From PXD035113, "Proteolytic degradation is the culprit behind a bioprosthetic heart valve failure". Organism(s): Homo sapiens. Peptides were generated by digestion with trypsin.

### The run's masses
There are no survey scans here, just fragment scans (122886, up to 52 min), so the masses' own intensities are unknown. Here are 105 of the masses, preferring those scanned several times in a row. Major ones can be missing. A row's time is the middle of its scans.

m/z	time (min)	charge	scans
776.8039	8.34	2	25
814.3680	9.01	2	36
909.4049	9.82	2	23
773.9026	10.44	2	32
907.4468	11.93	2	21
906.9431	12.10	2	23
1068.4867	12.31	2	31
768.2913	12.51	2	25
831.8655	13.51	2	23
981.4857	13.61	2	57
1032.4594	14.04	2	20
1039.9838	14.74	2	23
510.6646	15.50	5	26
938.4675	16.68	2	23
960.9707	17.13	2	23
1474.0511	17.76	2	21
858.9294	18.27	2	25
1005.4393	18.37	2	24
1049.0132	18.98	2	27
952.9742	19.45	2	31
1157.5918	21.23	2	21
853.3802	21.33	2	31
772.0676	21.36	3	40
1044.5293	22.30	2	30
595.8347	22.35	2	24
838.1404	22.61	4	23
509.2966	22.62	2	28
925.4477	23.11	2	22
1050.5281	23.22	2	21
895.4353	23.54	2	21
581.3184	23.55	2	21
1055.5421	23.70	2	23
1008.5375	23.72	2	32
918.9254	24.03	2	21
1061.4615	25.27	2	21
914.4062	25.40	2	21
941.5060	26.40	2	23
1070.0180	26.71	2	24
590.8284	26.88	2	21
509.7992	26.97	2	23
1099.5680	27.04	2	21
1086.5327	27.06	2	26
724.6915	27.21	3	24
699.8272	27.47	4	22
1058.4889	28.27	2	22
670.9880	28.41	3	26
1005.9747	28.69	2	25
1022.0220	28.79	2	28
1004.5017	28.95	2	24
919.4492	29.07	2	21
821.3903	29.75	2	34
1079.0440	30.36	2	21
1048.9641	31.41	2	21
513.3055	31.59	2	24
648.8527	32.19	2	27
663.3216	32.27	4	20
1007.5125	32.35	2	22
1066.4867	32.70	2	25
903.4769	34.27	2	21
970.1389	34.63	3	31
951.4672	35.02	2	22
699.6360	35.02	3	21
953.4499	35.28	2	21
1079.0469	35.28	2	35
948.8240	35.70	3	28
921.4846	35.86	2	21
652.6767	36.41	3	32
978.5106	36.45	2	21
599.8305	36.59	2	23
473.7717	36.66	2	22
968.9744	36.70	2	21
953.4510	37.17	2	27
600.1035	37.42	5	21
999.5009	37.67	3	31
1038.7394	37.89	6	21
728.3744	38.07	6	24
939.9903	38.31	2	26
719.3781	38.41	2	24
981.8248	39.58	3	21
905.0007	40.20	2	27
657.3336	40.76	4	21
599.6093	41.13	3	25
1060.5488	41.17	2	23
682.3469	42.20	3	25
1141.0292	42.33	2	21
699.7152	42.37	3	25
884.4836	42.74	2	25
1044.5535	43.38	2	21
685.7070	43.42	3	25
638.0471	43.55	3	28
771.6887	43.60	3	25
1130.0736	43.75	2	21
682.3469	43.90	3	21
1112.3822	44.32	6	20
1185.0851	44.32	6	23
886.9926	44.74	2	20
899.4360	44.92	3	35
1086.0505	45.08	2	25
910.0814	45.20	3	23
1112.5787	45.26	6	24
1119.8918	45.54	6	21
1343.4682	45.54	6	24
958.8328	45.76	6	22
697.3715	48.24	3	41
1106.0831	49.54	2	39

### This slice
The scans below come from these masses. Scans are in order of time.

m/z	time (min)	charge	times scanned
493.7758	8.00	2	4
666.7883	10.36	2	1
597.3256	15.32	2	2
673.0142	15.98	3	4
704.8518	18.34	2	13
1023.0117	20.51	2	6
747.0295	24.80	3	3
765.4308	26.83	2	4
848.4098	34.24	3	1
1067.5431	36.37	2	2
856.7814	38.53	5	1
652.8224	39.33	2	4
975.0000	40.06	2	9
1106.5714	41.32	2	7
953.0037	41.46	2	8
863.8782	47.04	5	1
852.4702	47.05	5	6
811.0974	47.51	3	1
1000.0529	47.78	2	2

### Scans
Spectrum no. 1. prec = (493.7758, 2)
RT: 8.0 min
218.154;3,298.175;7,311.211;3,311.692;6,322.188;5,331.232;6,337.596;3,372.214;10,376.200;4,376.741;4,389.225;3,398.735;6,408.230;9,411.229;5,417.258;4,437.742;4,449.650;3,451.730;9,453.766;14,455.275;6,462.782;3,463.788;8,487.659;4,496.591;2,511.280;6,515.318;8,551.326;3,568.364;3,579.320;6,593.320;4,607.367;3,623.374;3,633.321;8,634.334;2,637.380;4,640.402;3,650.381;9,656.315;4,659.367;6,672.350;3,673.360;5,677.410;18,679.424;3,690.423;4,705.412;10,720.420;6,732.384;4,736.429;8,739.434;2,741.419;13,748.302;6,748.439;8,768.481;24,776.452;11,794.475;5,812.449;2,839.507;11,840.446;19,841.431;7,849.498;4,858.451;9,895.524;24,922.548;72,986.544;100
Sequence: M[Oxidation]APRPSLAK
Est. probability: 0.75
Peak annotations:
218.154: y2
331.232: y3
515.318: y5
768.481: y7
839.507: y8
656.315: b6
840.446: b8
376.200: b7-H2O++
812.449: a8
986.544: p

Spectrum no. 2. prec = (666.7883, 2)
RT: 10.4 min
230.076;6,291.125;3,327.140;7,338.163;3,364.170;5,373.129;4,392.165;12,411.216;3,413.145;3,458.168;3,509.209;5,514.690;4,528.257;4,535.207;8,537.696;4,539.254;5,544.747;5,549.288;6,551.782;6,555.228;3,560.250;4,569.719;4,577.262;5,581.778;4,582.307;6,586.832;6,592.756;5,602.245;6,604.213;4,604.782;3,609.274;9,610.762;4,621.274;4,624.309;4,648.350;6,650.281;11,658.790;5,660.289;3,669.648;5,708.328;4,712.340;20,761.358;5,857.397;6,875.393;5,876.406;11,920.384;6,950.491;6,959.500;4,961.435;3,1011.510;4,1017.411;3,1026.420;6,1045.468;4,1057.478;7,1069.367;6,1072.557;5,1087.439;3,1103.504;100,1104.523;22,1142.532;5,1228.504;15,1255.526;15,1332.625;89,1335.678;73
Sequence: DNPMYYC[Carbamidomethyl]NKK
Est. probability: 0.99
Peak annotations:
712.340: y5
875.393: y6
1103.504: y8
609.274: y9++
230.076: b2
458.168: b4
604.213: b5-NH3
392.165: PMY internal
555.228: PMYY internal

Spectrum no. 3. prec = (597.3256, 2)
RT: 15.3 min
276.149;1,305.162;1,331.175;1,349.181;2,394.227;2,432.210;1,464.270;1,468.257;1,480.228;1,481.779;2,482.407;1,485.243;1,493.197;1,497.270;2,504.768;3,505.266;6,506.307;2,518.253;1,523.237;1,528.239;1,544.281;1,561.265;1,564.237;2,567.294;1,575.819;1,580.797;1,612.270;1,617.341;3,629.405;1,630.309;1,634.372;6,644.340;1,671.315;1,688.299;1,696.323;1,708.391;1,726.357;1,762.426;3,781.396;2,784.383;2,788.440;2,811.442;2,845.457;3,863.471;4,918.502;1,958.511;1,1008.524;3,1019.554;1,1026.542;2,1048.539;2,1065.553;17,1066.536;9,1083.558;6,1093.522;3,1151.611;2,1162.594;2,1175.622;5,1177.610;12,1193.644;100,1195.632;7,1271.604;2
Sequence: unassigned

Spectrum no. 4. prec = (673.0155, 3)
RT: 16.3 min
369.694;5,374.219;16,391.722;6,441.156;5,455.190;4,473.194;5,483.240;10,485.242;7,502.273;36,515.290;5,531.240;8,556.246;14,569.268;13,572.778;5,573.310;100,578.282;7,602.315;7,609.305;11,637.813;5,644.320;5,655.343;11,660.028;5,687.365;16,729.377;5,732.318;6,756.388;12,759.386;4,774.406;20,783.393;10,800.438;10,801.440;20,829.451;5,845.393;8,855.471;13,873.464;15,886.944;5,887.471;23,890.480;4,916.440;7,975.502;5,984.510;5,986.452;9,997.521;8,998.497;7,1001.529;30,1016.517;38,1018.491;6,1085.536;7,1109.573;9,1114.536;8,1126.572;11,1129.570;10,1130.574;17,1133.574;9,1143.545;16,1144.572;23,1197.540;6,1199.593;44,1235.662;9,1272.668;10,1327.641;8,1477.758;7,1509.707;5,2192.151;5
Sequence: TAKDALSSVQESQVAQQAR
Est. probability: 0.99
Peak annotations:
374.219: y3
502.273: y4
573.310: y5
800.438: y7
887.471: y8
1016.517: y9
1144.572: y10
687.365: b7
774.406: b8
873.464: b9
1001.529: b10
1130.574: b11
609.305: b12++
485.242: y4-NH3
655.343: y6-NH3
998.497: y9-H2O
1126.572: y10-H2O
756.388: b8-H2O
855.471: b9-H2O
984.510: b10-NH3
1199.593: b12-H2O
1327.641: b13-H2O

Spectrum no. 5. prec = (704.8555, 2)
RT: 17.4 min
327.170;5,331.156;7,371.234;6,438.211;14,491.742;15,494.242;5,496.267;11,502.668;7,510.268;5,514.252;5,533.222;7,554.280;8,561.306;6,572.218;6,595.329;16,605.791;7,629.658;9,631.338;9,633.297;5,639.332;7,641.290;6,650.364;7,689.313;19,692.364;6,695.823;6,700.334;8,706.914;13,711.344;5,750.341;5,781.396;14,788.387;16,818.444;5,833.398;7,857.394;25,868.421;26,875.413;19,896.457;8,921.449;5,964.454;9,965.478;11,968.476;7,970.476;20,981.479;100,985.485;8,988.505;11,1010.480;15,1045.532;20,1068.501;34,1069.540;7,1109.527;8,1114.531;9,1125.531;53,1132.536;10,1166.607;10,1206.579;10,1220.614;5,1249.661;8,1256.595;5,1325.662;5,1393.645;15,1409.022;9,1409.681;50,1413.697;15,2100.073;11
Sequence: none found

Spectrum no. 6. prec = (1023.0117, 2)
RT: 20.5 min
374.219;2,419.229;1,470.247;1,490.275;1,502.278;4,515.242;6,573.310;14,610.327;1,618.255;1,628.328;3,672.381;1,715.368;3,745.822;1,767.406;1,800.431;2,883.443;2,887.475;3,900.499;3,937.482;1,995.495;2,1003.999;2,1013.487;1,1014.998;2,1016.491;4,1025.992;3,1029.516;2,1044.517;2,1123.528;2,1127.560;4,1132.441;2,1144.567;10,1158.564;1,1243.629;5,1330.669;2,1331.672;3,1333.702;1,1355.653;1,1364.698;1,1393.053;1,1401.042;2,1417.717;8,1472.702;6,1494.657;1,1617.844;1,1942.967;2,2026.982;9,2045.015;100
Compared with scan 4, the neutral mass is about 27.98 Da heavier. The peaks in common include that scan's y3, y4, y5, y7, y8 and y10. Shifted by that mass: scan 4's b10 to 1029.516, b11 to 1158.564.
Sequence: TAK[Formyl]DALSSVQESQVAQQAR
Est. probability: 0.65
Runners-up: [Formyl]-TAKDALSSVQESQVAQQAR - 0.20
The doubt is over which residue is modified.
Peak annotations (first sequence):
374.219: y3
502.278: y4
573.310: y5
672.381: y6
800.431: y7
887.475: y8
1144.567: y10
1243.629: y11
1330.669: y12
1417.717: y13
515.242: b5
628.328: b6
715.368: b7
1029.516: b10
1158.564: b11
1472.702: b14
1127.560: y10-NH3
610.327: b6-H2O
883.443: b9-H2O
1355.653: b13-H2O
2045.015: p

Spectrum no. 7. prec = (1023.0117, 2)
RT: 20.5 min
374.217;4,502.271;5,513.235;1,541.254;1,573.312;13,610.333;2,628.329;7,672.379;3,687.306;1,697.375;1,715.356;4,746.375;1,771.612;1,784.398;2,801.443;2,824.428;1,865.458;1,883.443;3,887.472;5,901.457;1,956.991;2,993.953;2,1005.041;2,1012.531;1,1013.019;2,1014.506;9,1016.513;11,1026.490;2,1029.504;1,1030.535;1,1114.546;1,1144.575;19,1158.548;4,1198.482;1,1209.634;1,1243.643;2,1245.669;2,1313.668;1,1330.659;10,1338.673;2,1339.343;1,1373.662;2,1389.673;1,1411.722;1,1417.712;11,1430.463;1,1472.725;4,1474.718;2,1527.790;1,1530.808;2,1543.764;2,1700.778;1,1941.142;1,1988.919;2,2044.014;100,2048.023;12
Sequence: [Formyl]-TAKDALSSVQESQVAQQAR
Est. probability: 0.40
Runners-up: TAK[Formyl]DALSSVQESQVAQQAR - 0.40
The doubt is over which residue is modified.
Peak annotations (first sequence):
374.217: y3
502.271: y4
573.312: y5
672.379: y6
887.472: y8
1016.513: y9
1144.575: y10
1243.643: y11
1330.659: y12
1417.712: y13
1530.808: y14
628.329: b6
715.356: b7
901.457: b9
1029.504: b10
1158.548: b11
1373.662: b13
1472.725: b14
1543.764: b15
1313.668: y12-NH3
784.398: b8-H2O
883.443: b9-H2O
1014.506: p-NH3++

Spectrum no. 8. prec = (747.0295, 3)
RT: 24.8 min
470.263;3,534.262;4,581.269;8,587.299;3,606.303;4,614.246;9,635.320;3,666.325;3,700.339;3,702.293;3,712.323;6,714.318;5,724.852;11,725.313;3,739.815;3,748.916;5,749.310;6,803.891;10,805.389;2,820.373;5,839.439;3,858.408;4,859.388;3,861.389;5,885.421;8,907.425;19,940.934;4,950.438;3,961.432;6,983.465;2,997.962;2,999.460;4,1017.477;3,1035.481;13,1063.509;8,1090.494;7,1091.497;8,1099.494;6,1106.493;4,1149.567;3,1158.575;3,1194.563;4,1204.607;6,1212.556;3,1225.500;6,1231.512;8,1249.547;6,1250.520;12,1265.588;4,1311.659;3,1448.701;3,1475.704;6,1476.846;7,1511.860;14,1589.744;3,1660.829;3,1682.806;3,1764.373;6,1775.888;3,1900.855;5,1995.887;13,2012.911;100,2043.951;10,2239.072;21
Sequence: LIDQYGTHYLQS[Dehydrated]GSLGGEYR
Est. probability: 0.45
Runners-up: LIDQYGTHYLQSGS[Dehydrated]LGGEYR - 0.45
The doubt is over which residue is modified.
Peak annotations (first sequence):
581.269: y5
907.425: y9
1035.481: y10
1448.701: y13
724.852: y13++
803.891: y15++
885.421: y16++
2012.911: y18
1063.509: y19++
470.263: b4
1204.607: b10
1017.477: y10-H2O
1589.744: y15-NH3
940.934: y17-NH3++
1995.887: y18-NH3
997.962: y18-H2O++
2239.072: p

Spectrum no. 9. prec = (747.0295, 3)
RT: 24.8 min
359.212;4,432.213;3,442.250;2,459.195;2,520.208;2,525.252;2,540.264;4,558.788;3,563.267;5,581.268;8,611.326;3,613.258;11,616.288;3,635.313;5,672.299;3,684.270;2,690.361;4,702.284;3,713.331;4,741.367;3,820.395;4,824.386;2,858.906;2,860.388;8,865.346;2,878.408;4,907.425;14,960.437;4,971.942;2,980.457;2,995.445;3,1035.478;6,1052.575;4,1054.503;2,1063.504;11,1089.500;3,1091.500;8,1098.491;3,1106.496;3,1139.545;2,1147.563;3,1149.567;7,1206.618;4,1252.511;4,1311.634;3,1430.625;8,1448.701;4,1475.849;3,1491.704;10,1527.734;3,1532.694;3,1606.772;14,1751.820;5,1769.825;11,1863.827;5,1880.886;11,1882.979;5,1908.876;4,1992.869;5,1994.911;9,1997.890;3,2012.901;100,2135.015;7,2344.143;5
Sequence: LIDQYGTHYLQSGS[Dehydrated]LGGEYR
Est. probability: 0.65
Runners-up: LIDQYGTHYLQS[Dehydrated]GSLGGEYR - 0.20
The doubt is over which residue is modified.
Peak annotations (first sequence):
581.268: y5
820.395: y8
907.425: y9
1035.478: y10
1311.634: y12
1448.701: y13
1606.772: y15
1769.825: y16
2012.901: y18
1063.504: y19++
1091.500: b9
563.267: y5-H2O
1532.694: y14-NH3
1751.820: y16-H2O
1880.886: y17-NH3
1994.911: y18-H2O
1054.503: y19-H2O++
616.288: b5-NH3
1527.734: b14-H2O
878.408: b17-NH3++
741.367: p-NH3+++

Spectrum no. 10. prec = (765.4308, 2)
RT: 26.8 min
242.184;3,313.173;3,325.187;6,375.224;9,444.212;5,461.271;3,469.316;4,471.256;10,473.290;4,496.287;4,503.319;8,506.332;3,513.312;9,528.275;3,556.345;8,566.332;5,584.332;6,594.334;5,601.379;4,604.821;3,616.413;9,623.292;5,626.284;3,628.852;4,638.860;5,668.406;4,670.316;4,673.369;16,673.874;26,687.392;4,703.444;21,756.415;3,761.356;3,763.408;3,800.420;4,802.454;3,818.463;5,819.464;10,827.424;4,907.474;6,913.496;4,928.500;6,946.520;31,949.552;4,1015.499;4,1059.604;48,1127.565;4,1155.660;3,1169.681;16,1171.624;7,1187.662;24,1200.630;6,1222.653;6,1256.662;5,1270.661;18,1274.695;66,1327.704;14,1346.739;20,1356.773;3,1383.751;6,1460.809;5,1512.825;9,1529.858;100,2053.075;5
Sequence: ALASQLQDSLKDLK
Est. probability: 0.99
Peak annotations:
375.224: y3
503.319: y4
818.463: y7
946.520: y8
1059.604: y9
1187.662: y10
594.334: y10++
1274.695: y11
673.369: y12++
471.256: b5
827.424: b8
1270.661: b12
1383.751: b13
242.184: y2-H2O
628.852: y11-H2O++
325.187: b4-H2O
566.332: b6-H2O
1529.858: p
444.212: LQDS internal
673.874: y12++ 13C

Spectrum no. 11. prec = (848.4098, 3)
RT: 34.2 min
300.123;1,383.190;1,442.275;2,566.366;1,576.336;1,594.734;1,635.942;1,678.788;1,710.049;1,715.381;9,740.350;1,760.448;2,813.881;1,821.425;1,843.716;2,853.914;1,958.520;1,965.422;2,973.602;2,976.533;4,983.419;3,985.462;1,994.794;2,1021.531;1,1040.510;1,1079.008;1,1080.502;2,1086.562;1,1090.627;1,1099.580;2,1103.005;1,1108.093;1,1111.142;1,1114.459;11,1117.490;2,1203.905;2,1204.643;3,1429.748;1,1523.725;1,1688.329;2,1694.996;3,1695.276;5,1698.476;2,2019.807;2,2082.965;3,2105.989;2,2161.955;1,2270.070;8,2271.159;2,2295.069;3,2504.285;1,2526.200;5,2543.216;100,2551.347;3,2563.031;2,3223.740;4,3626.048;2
Sequence: [Acetyl]-MERPQPDSMPQDLSEALKEATK
Est. probability: 0.90
Peak annotations:
576.336: y5
760.448: y7
976.533: y9
1204.643: y11
1429.748: y13
715.381: y13++
983.419: b8
1114.459: b9
958.520: y9-H2O
985.462: y18-H2O++
965.422: b8-H2O
2543.216: p

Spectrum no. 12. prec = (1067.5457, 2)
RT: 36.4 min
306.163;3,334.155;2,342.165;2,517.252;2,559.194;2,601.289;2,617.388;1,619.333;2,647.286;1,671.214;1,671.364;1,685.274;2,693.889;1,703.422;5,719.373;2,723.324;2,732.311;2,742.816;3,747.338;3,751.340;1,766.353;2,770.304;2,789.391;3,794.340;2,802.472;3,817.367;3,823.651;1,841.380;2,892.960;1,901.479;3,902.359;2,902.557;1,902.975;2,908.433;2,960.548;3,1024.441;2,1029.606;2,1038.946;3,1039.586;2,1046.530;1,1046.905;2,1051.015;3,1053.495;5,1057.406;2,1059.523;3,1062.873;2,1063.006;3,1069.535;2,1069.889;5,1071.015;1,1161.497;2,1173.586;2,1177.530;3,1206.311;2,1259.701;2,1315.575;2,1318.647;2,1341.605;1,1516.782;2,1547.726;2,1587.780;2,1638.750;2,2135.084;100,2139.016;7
Sequence: WFLNGQEETAGVVSTNLIR
Est. probability: 0.90
Peak annotations:
703.422: y6
802.472: y7
1029.606: y10
1259.701: y12
1516.782: y14
334.155: b2
1315.575: b12-NH3
306.163: a2

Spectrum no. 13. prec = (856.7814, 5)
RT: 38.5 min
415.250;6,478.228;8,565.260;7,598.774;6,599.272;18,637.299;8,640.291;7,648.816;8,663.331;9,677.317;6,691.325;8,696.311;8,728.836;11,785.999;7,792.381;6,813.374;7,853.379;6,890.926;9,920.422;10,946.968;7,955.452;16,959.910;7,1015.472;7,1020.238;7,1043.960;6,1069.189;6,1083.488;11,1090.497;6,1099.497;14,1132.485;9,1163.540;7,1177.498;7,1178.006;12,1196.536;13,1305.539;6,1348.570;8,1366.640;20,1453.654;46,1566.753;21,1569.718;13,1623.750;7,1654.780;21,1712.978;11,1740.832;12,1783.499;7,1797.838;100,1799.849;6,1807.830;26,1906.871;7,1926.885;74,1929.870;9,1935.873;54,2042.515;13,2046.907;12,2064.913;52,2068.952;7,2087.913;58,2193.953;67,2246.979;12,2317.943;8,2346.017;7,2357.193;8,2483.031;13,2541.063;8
Sequence: GKQYWEYQFQHQPSQEEC[Carbamidomethyl]EGSSLSAVFEHFAMMQR
Est. probability: 0.99
Peak annotations:
565.260: y4
920.422: y7
1196.536: y9
598.774: y9++
1366.640: y11
1453.654: y12
1566.753: y13
1740.832: y15
1797.838: y16
1926.885: y17
1043.960: y18++
696.311: y18+++
663.331: b5
1083.488: b8
1623.750: b12
1807.830: b14
1935.873: b15
2064.913: b16
2193.953: b17
1177.498: b18++
2483.031: b19
2046.907: b16-H2O
1305.539: b21-NH3++
1348.570: b22-H2O++
853.379: p-NH3^5
1178.006: b18++ 13C

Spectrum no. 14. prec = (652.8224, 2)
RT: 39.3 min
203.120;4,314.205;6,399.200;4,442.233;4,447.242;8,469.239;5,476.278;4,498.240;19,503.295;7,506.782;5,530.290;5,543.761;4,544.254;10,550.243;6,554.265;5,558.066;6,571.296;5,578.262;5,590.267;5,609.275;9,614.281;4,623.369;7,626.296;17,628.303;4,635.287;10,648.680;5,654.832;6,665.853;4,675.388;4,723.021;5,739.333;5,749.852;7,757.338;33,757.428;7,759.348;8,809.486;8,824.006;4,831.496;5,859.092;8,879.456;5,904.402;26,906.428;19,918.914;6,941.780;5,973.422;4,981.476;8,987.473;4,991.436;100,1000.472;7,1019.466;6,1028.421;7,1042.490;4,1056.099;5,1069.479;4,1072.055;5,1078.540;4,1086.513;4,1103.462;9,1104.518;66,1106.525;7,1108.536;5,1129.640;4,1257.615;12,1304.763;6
Sequence: SLLSFMQGYMK
Est. probability: 0.99
Peak annotations:
498.240: y4
626.296: y5
757.338: y6
904.402: y7
991.436: y8
1104.518: y9
314.205: b3
609.275: y5-NH3
973.422: y8-H2O
1086.513: y9-H2O
543.761: y9-H2O++
544.254: y9-NH3++
530.290: b5-H2O

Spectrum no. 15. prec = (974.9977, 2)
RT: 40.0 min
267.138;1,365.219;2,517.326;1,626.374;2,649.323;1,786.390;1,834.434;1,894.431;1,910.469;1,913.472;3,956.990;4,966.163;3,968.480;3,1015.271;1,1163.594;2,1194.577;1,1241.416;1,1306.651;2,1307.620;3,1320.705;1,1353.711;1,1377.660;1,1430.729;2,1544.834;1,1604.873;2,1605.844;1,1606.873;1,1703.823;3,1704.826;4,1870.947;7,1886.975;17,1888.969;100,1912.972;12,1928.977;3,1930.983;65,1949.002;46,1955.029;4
Sequence: RQAN[Deamidated]ELISFKNQSQER
Est. probability: 0.20
Runners-up: RQ[Deamidated]ANELISFKNQSQER - 0.20
The doubt is over which residue is modified.
Peak annotations (first sequence):
913.472: b8
1430.729: b12

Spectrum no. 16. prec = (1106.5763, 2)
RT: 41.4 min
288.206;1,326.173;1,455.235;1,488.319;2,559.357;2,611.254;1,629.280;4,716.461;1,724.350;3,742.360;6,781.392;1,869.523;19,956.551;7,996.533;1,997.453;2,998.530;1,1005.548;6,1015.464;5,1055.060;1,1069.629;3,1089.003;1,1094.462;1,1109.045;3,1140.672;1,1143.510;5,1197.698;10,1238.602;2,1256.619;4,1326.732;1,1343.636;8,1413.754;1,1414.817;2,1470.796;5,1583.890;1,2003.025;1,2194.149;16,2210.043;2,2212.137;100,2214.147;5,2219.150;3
Sequence: SDPLDTLGSEGALSPGGVASLLR
Est. probability: 0.99
Peak annotations:
288.206: y2
488.319: y4
559.357: y5
869.523: y9
956.551: y10
1069.629: y11
1140.672: y12
1197.698: y13
1326.732: y14
1413.754: y15
1470.796: y16
1583.890: y17
1005.548: y21++
629.280: b6
742.360: b7
1015.464: b10
1143.510: b12
1256.619: b13
1343.636: b14
996.533: y21-H2O++
724.350: b7-H2O
997.453: b10-H2O
1238.602: b13-H2O
2212.137: p
326.173: DPL internal

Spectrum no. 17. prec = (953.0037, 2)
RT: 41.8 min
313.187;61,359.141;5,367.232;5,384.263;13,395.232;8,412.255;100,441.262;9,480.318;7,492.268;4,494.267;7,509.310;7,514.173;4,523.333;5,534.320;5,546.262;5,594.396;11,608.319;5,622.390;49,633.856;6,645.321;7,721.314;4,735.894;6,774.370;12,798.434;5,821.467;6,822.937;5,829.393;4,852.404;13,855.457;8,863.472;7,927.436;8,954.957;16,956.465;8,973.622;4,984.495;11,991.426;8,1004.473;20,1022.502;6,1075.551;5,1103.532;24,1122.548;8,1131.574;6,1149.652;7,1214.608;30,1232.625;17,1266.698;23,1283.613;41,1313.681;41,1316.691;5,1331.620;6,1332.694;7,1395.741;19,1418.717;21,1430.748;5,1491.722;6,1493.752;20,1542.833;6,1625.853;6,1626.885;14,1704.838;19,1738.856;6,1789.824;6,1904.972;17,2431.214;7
Sequence: AQLVPLPPSTYVEFTVSG
Est. probability: 0.90
Peak annotations:
1283.613: y12
1493.752: y14
313.187: b3
412.255: b4
509.310: b5
622.390: b6
1266.698: b12
1395.741: b13
1542.833: b14
395.232: b4-NH3
1625.853: b15-H2O
384.263: a4
594.396: a6
645.321: PPSTYV internal

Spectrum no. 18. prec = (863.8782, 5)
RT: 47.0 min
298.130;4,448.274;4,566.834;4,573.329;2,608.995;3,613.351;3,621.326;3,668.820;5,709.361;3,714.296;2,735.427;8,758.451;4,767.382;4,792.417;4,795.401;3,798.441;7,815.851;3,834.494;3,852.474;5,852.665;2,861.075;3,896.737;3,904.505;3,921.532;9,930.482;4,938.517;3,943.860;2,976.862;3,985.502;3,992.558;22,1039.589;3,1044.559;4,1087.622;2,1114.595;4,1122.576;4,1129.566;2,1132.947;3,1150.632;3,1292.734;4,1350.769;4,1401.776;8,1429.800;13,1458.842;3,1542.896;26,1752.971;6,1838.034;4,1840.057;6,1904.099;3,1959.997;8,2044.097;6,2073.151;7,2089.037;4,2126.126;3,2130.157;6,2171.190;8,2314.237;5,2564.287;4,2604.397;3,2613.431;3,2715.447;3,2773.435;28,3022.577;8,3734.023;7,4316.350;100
Sequence: LLSHC[Carbamidomethyl]LLVTLAAHLPAEFTPAVHASLDK[Carbamidomethyl]FLASVSTVLTSK
Est. probability: 0.20
Runners-up: LLSHC[Carbamidomethyl]LLVTLAAHLPAEFTPAVHASLD[Carbamidomethyl]KFLASVSTVLTSK - 0.10
The doubt is over which residue is modified.
Peak annotations (first sequence):
448.274: y4
735.427: y7
834.494: y8
921.532: y9
992.558: y10
1752.971: y16
2773.435: y26
1292.734: b12
1429.800: b13
1542.896: b14
1044.559: b19++
904.505: y9-NH3
1087.622: y11-H2O
566.834: b10-H2O++

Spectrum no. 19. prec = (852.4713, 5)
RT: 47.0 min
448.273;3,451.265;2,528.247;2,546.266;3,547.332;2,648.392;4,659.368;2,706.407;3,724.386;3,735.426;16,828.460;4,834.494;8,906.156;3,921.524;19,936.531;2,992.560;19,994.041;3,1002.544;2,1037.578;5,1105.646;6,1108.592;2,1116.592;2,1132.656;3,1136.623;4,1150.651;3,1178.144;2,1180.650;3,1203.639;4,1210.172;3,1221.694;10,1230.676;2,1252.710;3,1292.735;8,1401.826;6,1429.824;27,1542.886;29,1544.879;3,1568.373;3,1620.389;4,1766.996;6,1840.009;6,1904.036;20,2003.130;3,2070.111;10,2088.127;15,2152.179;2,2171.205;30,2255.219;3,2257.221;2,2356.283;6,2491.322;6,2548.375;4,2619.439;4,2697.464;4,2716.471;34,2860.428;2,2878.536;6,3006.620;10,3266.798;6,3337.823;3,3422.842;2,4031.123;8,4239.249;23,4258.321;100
Sequence: LLSHC[Carbamidomethyl]LLVTLAAHLPAEFTPAVHASLDKFLASVSTVLTSK
Est. probability: 0.99
Peak annotations:
448.273: y4
648.392: y6
735.426: y7
834.494: y8
921.524: y9
992.560: y10
1105.646: y11
1252.710: y12
1766.996: y17
1904.036: y18
2003.130: y19
2171.205: y21
1136.623: y22++
1210.172: y23++
2548.375: y24
2619.439: y25
2716.471: y26
906.156: y26+++
451.265: b4
724.386: b6
936.531: b8
1037.578: b9
1150.651: b10
1221.694: b11
1292.735: b12
1429.824: b13
1542.886: b14
1840.009: b17
994.041: b18++
2088.127: b19
1178.144: b22++
2878.536: b27
3006.620: b28
3266.798: b30
3337.823: b31
2255.219: y22-NH3
1132.656: b10-H2O
706.407: b13-H2O++
2070.111: b19-H2O
1568.373: b29-H2O++
4258.321: p

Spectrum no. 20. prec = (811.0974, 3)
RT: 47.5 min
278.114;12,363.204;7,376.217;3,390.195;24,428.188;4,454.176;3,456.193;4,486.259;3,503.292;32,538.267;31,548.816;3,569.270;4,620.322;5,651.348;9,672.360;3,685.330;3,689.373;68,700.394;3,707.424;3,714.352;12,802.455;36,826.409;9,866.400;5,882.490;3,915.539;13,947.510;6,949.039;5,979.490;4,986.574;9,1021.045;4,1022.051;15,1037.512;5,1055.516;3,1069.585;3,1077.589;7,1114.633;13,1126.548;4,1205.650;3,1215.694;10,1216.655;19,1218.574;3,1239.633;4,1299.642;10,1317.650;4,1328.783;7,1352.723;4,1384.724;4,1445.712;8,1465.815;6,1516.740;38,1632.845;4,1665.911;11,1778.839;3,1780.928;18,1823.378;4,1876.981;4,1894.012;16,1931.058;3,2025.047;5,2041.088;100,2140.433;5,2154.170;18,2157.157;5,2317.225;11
Sequence: [Carbamyl]-AYIFIDEAHITQALIWLSQR
Est. probability: 0.85
Peak annotations:
503.292: y4
689.373: y5
802.455: y6
915.539: y7
986.574: y8
1114.633: y9
1215.694: y10
1465.815: y12
1665.911: y14
1780.928: y15
1894.012: y16
947.510: y16++
2041.088: y17
1021.045: y17++
2154.170: y18
1077.589: y18++
2317.225: y19
278.114: b2
538.267: b4
651.348: b5
1317.650: b11
1445.712: b12
1516.740: b13
486.259: y4-NH3
548.816: y9-H2O++
1876.981: y16-NH3
1299.642: b11-H2O
714.352: b12-H2O++
2025.047: b17-NH3
363.204: a3

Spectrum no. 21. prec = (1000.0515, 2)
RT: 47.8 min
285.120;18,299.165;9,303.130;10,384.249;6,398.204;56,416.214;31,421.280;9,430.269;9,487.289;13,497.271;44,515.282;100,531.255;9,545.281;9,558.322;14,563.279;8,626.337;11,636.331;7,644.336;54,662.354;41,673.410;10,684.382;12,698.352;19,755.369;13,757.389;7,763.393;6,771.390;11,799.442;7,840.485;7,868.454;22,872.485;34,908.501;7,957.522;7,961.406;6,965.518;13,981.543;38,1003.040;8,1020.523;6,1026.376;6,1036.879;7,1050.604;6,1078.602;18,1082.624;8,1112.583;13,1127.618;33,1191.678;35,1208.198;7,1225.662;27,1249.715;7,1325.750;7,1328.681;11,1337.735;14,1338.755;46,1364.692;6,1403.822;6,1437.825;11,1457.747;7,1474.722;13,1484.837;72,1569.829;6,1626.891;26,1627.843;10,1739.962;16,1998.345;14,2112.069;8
Sequence: NSTIVFPLPIDMLQGIIGA
Est. probability: 0.99
Peak annotations:
430.269: y5
558.322: y6
1127.618: y11
1337.735: y13
1484.837: y14
303.130: b3
416.214: b4
515.282: b5
662.354: b6
872.485: b8
1082.624: b10
1328.681: b12
1569.829: b14
1739.962: b16
285.120: b3-H2O
398.204: b4-H2O
497.271: b5-H2O
644.336: b6-H2O
487.289: a5
421.280: PLPI internal
698.352: PIDMLQ internal

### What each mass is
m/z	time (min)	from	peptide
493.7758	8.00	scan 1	M[Oxidation]APRPSLAK (uncertain)
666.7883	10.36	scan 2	DNPMYYC[Carbamidomethyl]NKK
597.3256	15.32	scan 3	unassigned
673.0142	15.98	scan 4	TAKDALSSVQESQVAQQAR
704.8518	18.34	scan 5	unassigned
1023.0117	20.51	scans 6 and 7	TAK[Formyl]DALSSVQESQVAQQAR (site uncertain)
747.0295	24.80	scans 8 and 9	LIDQYGTHYLQSGS[Dehydrated]LGGEYR (site uncertain)
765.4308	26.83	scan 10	ALASQLQDSLKDLK
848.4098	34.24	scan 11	[Acetyl]-MERPQPDSMPQDLSEALKEATK
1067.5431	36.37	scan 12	WFLNGQEETAGVVSTNLIR
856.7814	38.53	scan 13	GKQYWEYQFQHQPSQEEC[Carbamidomethyl]EGSSLSAVFEHFAMMQR
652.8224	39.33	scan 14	SLLSFMQGYMK
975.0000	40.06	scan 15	RQAN[Deamidated]ELISFKNQSQER (only a guess)
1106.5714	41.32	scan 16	SDPLDTLGSEGALSPGGVASLLR
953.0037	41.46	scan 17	AQLVPLPPSTYVEFTVSG
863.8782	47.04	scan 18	LLSHC[Carbamidomethyl]LLVTLAAHLPAEFTPAVHASLDK[Carbamidomethyl]FLASVSTVLTSK (only a guess)
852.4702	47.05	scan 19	LLSHC[Carbamidomethyl]LLVTLAAHLPAEFTPAVHASLDKFLASVSTVLTSK
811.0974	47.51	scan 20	[Carbamyl]-AYIFIDEAHITQALIWLSQR
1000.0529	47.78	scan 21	NSTIVFPLPIDMLQGIIGA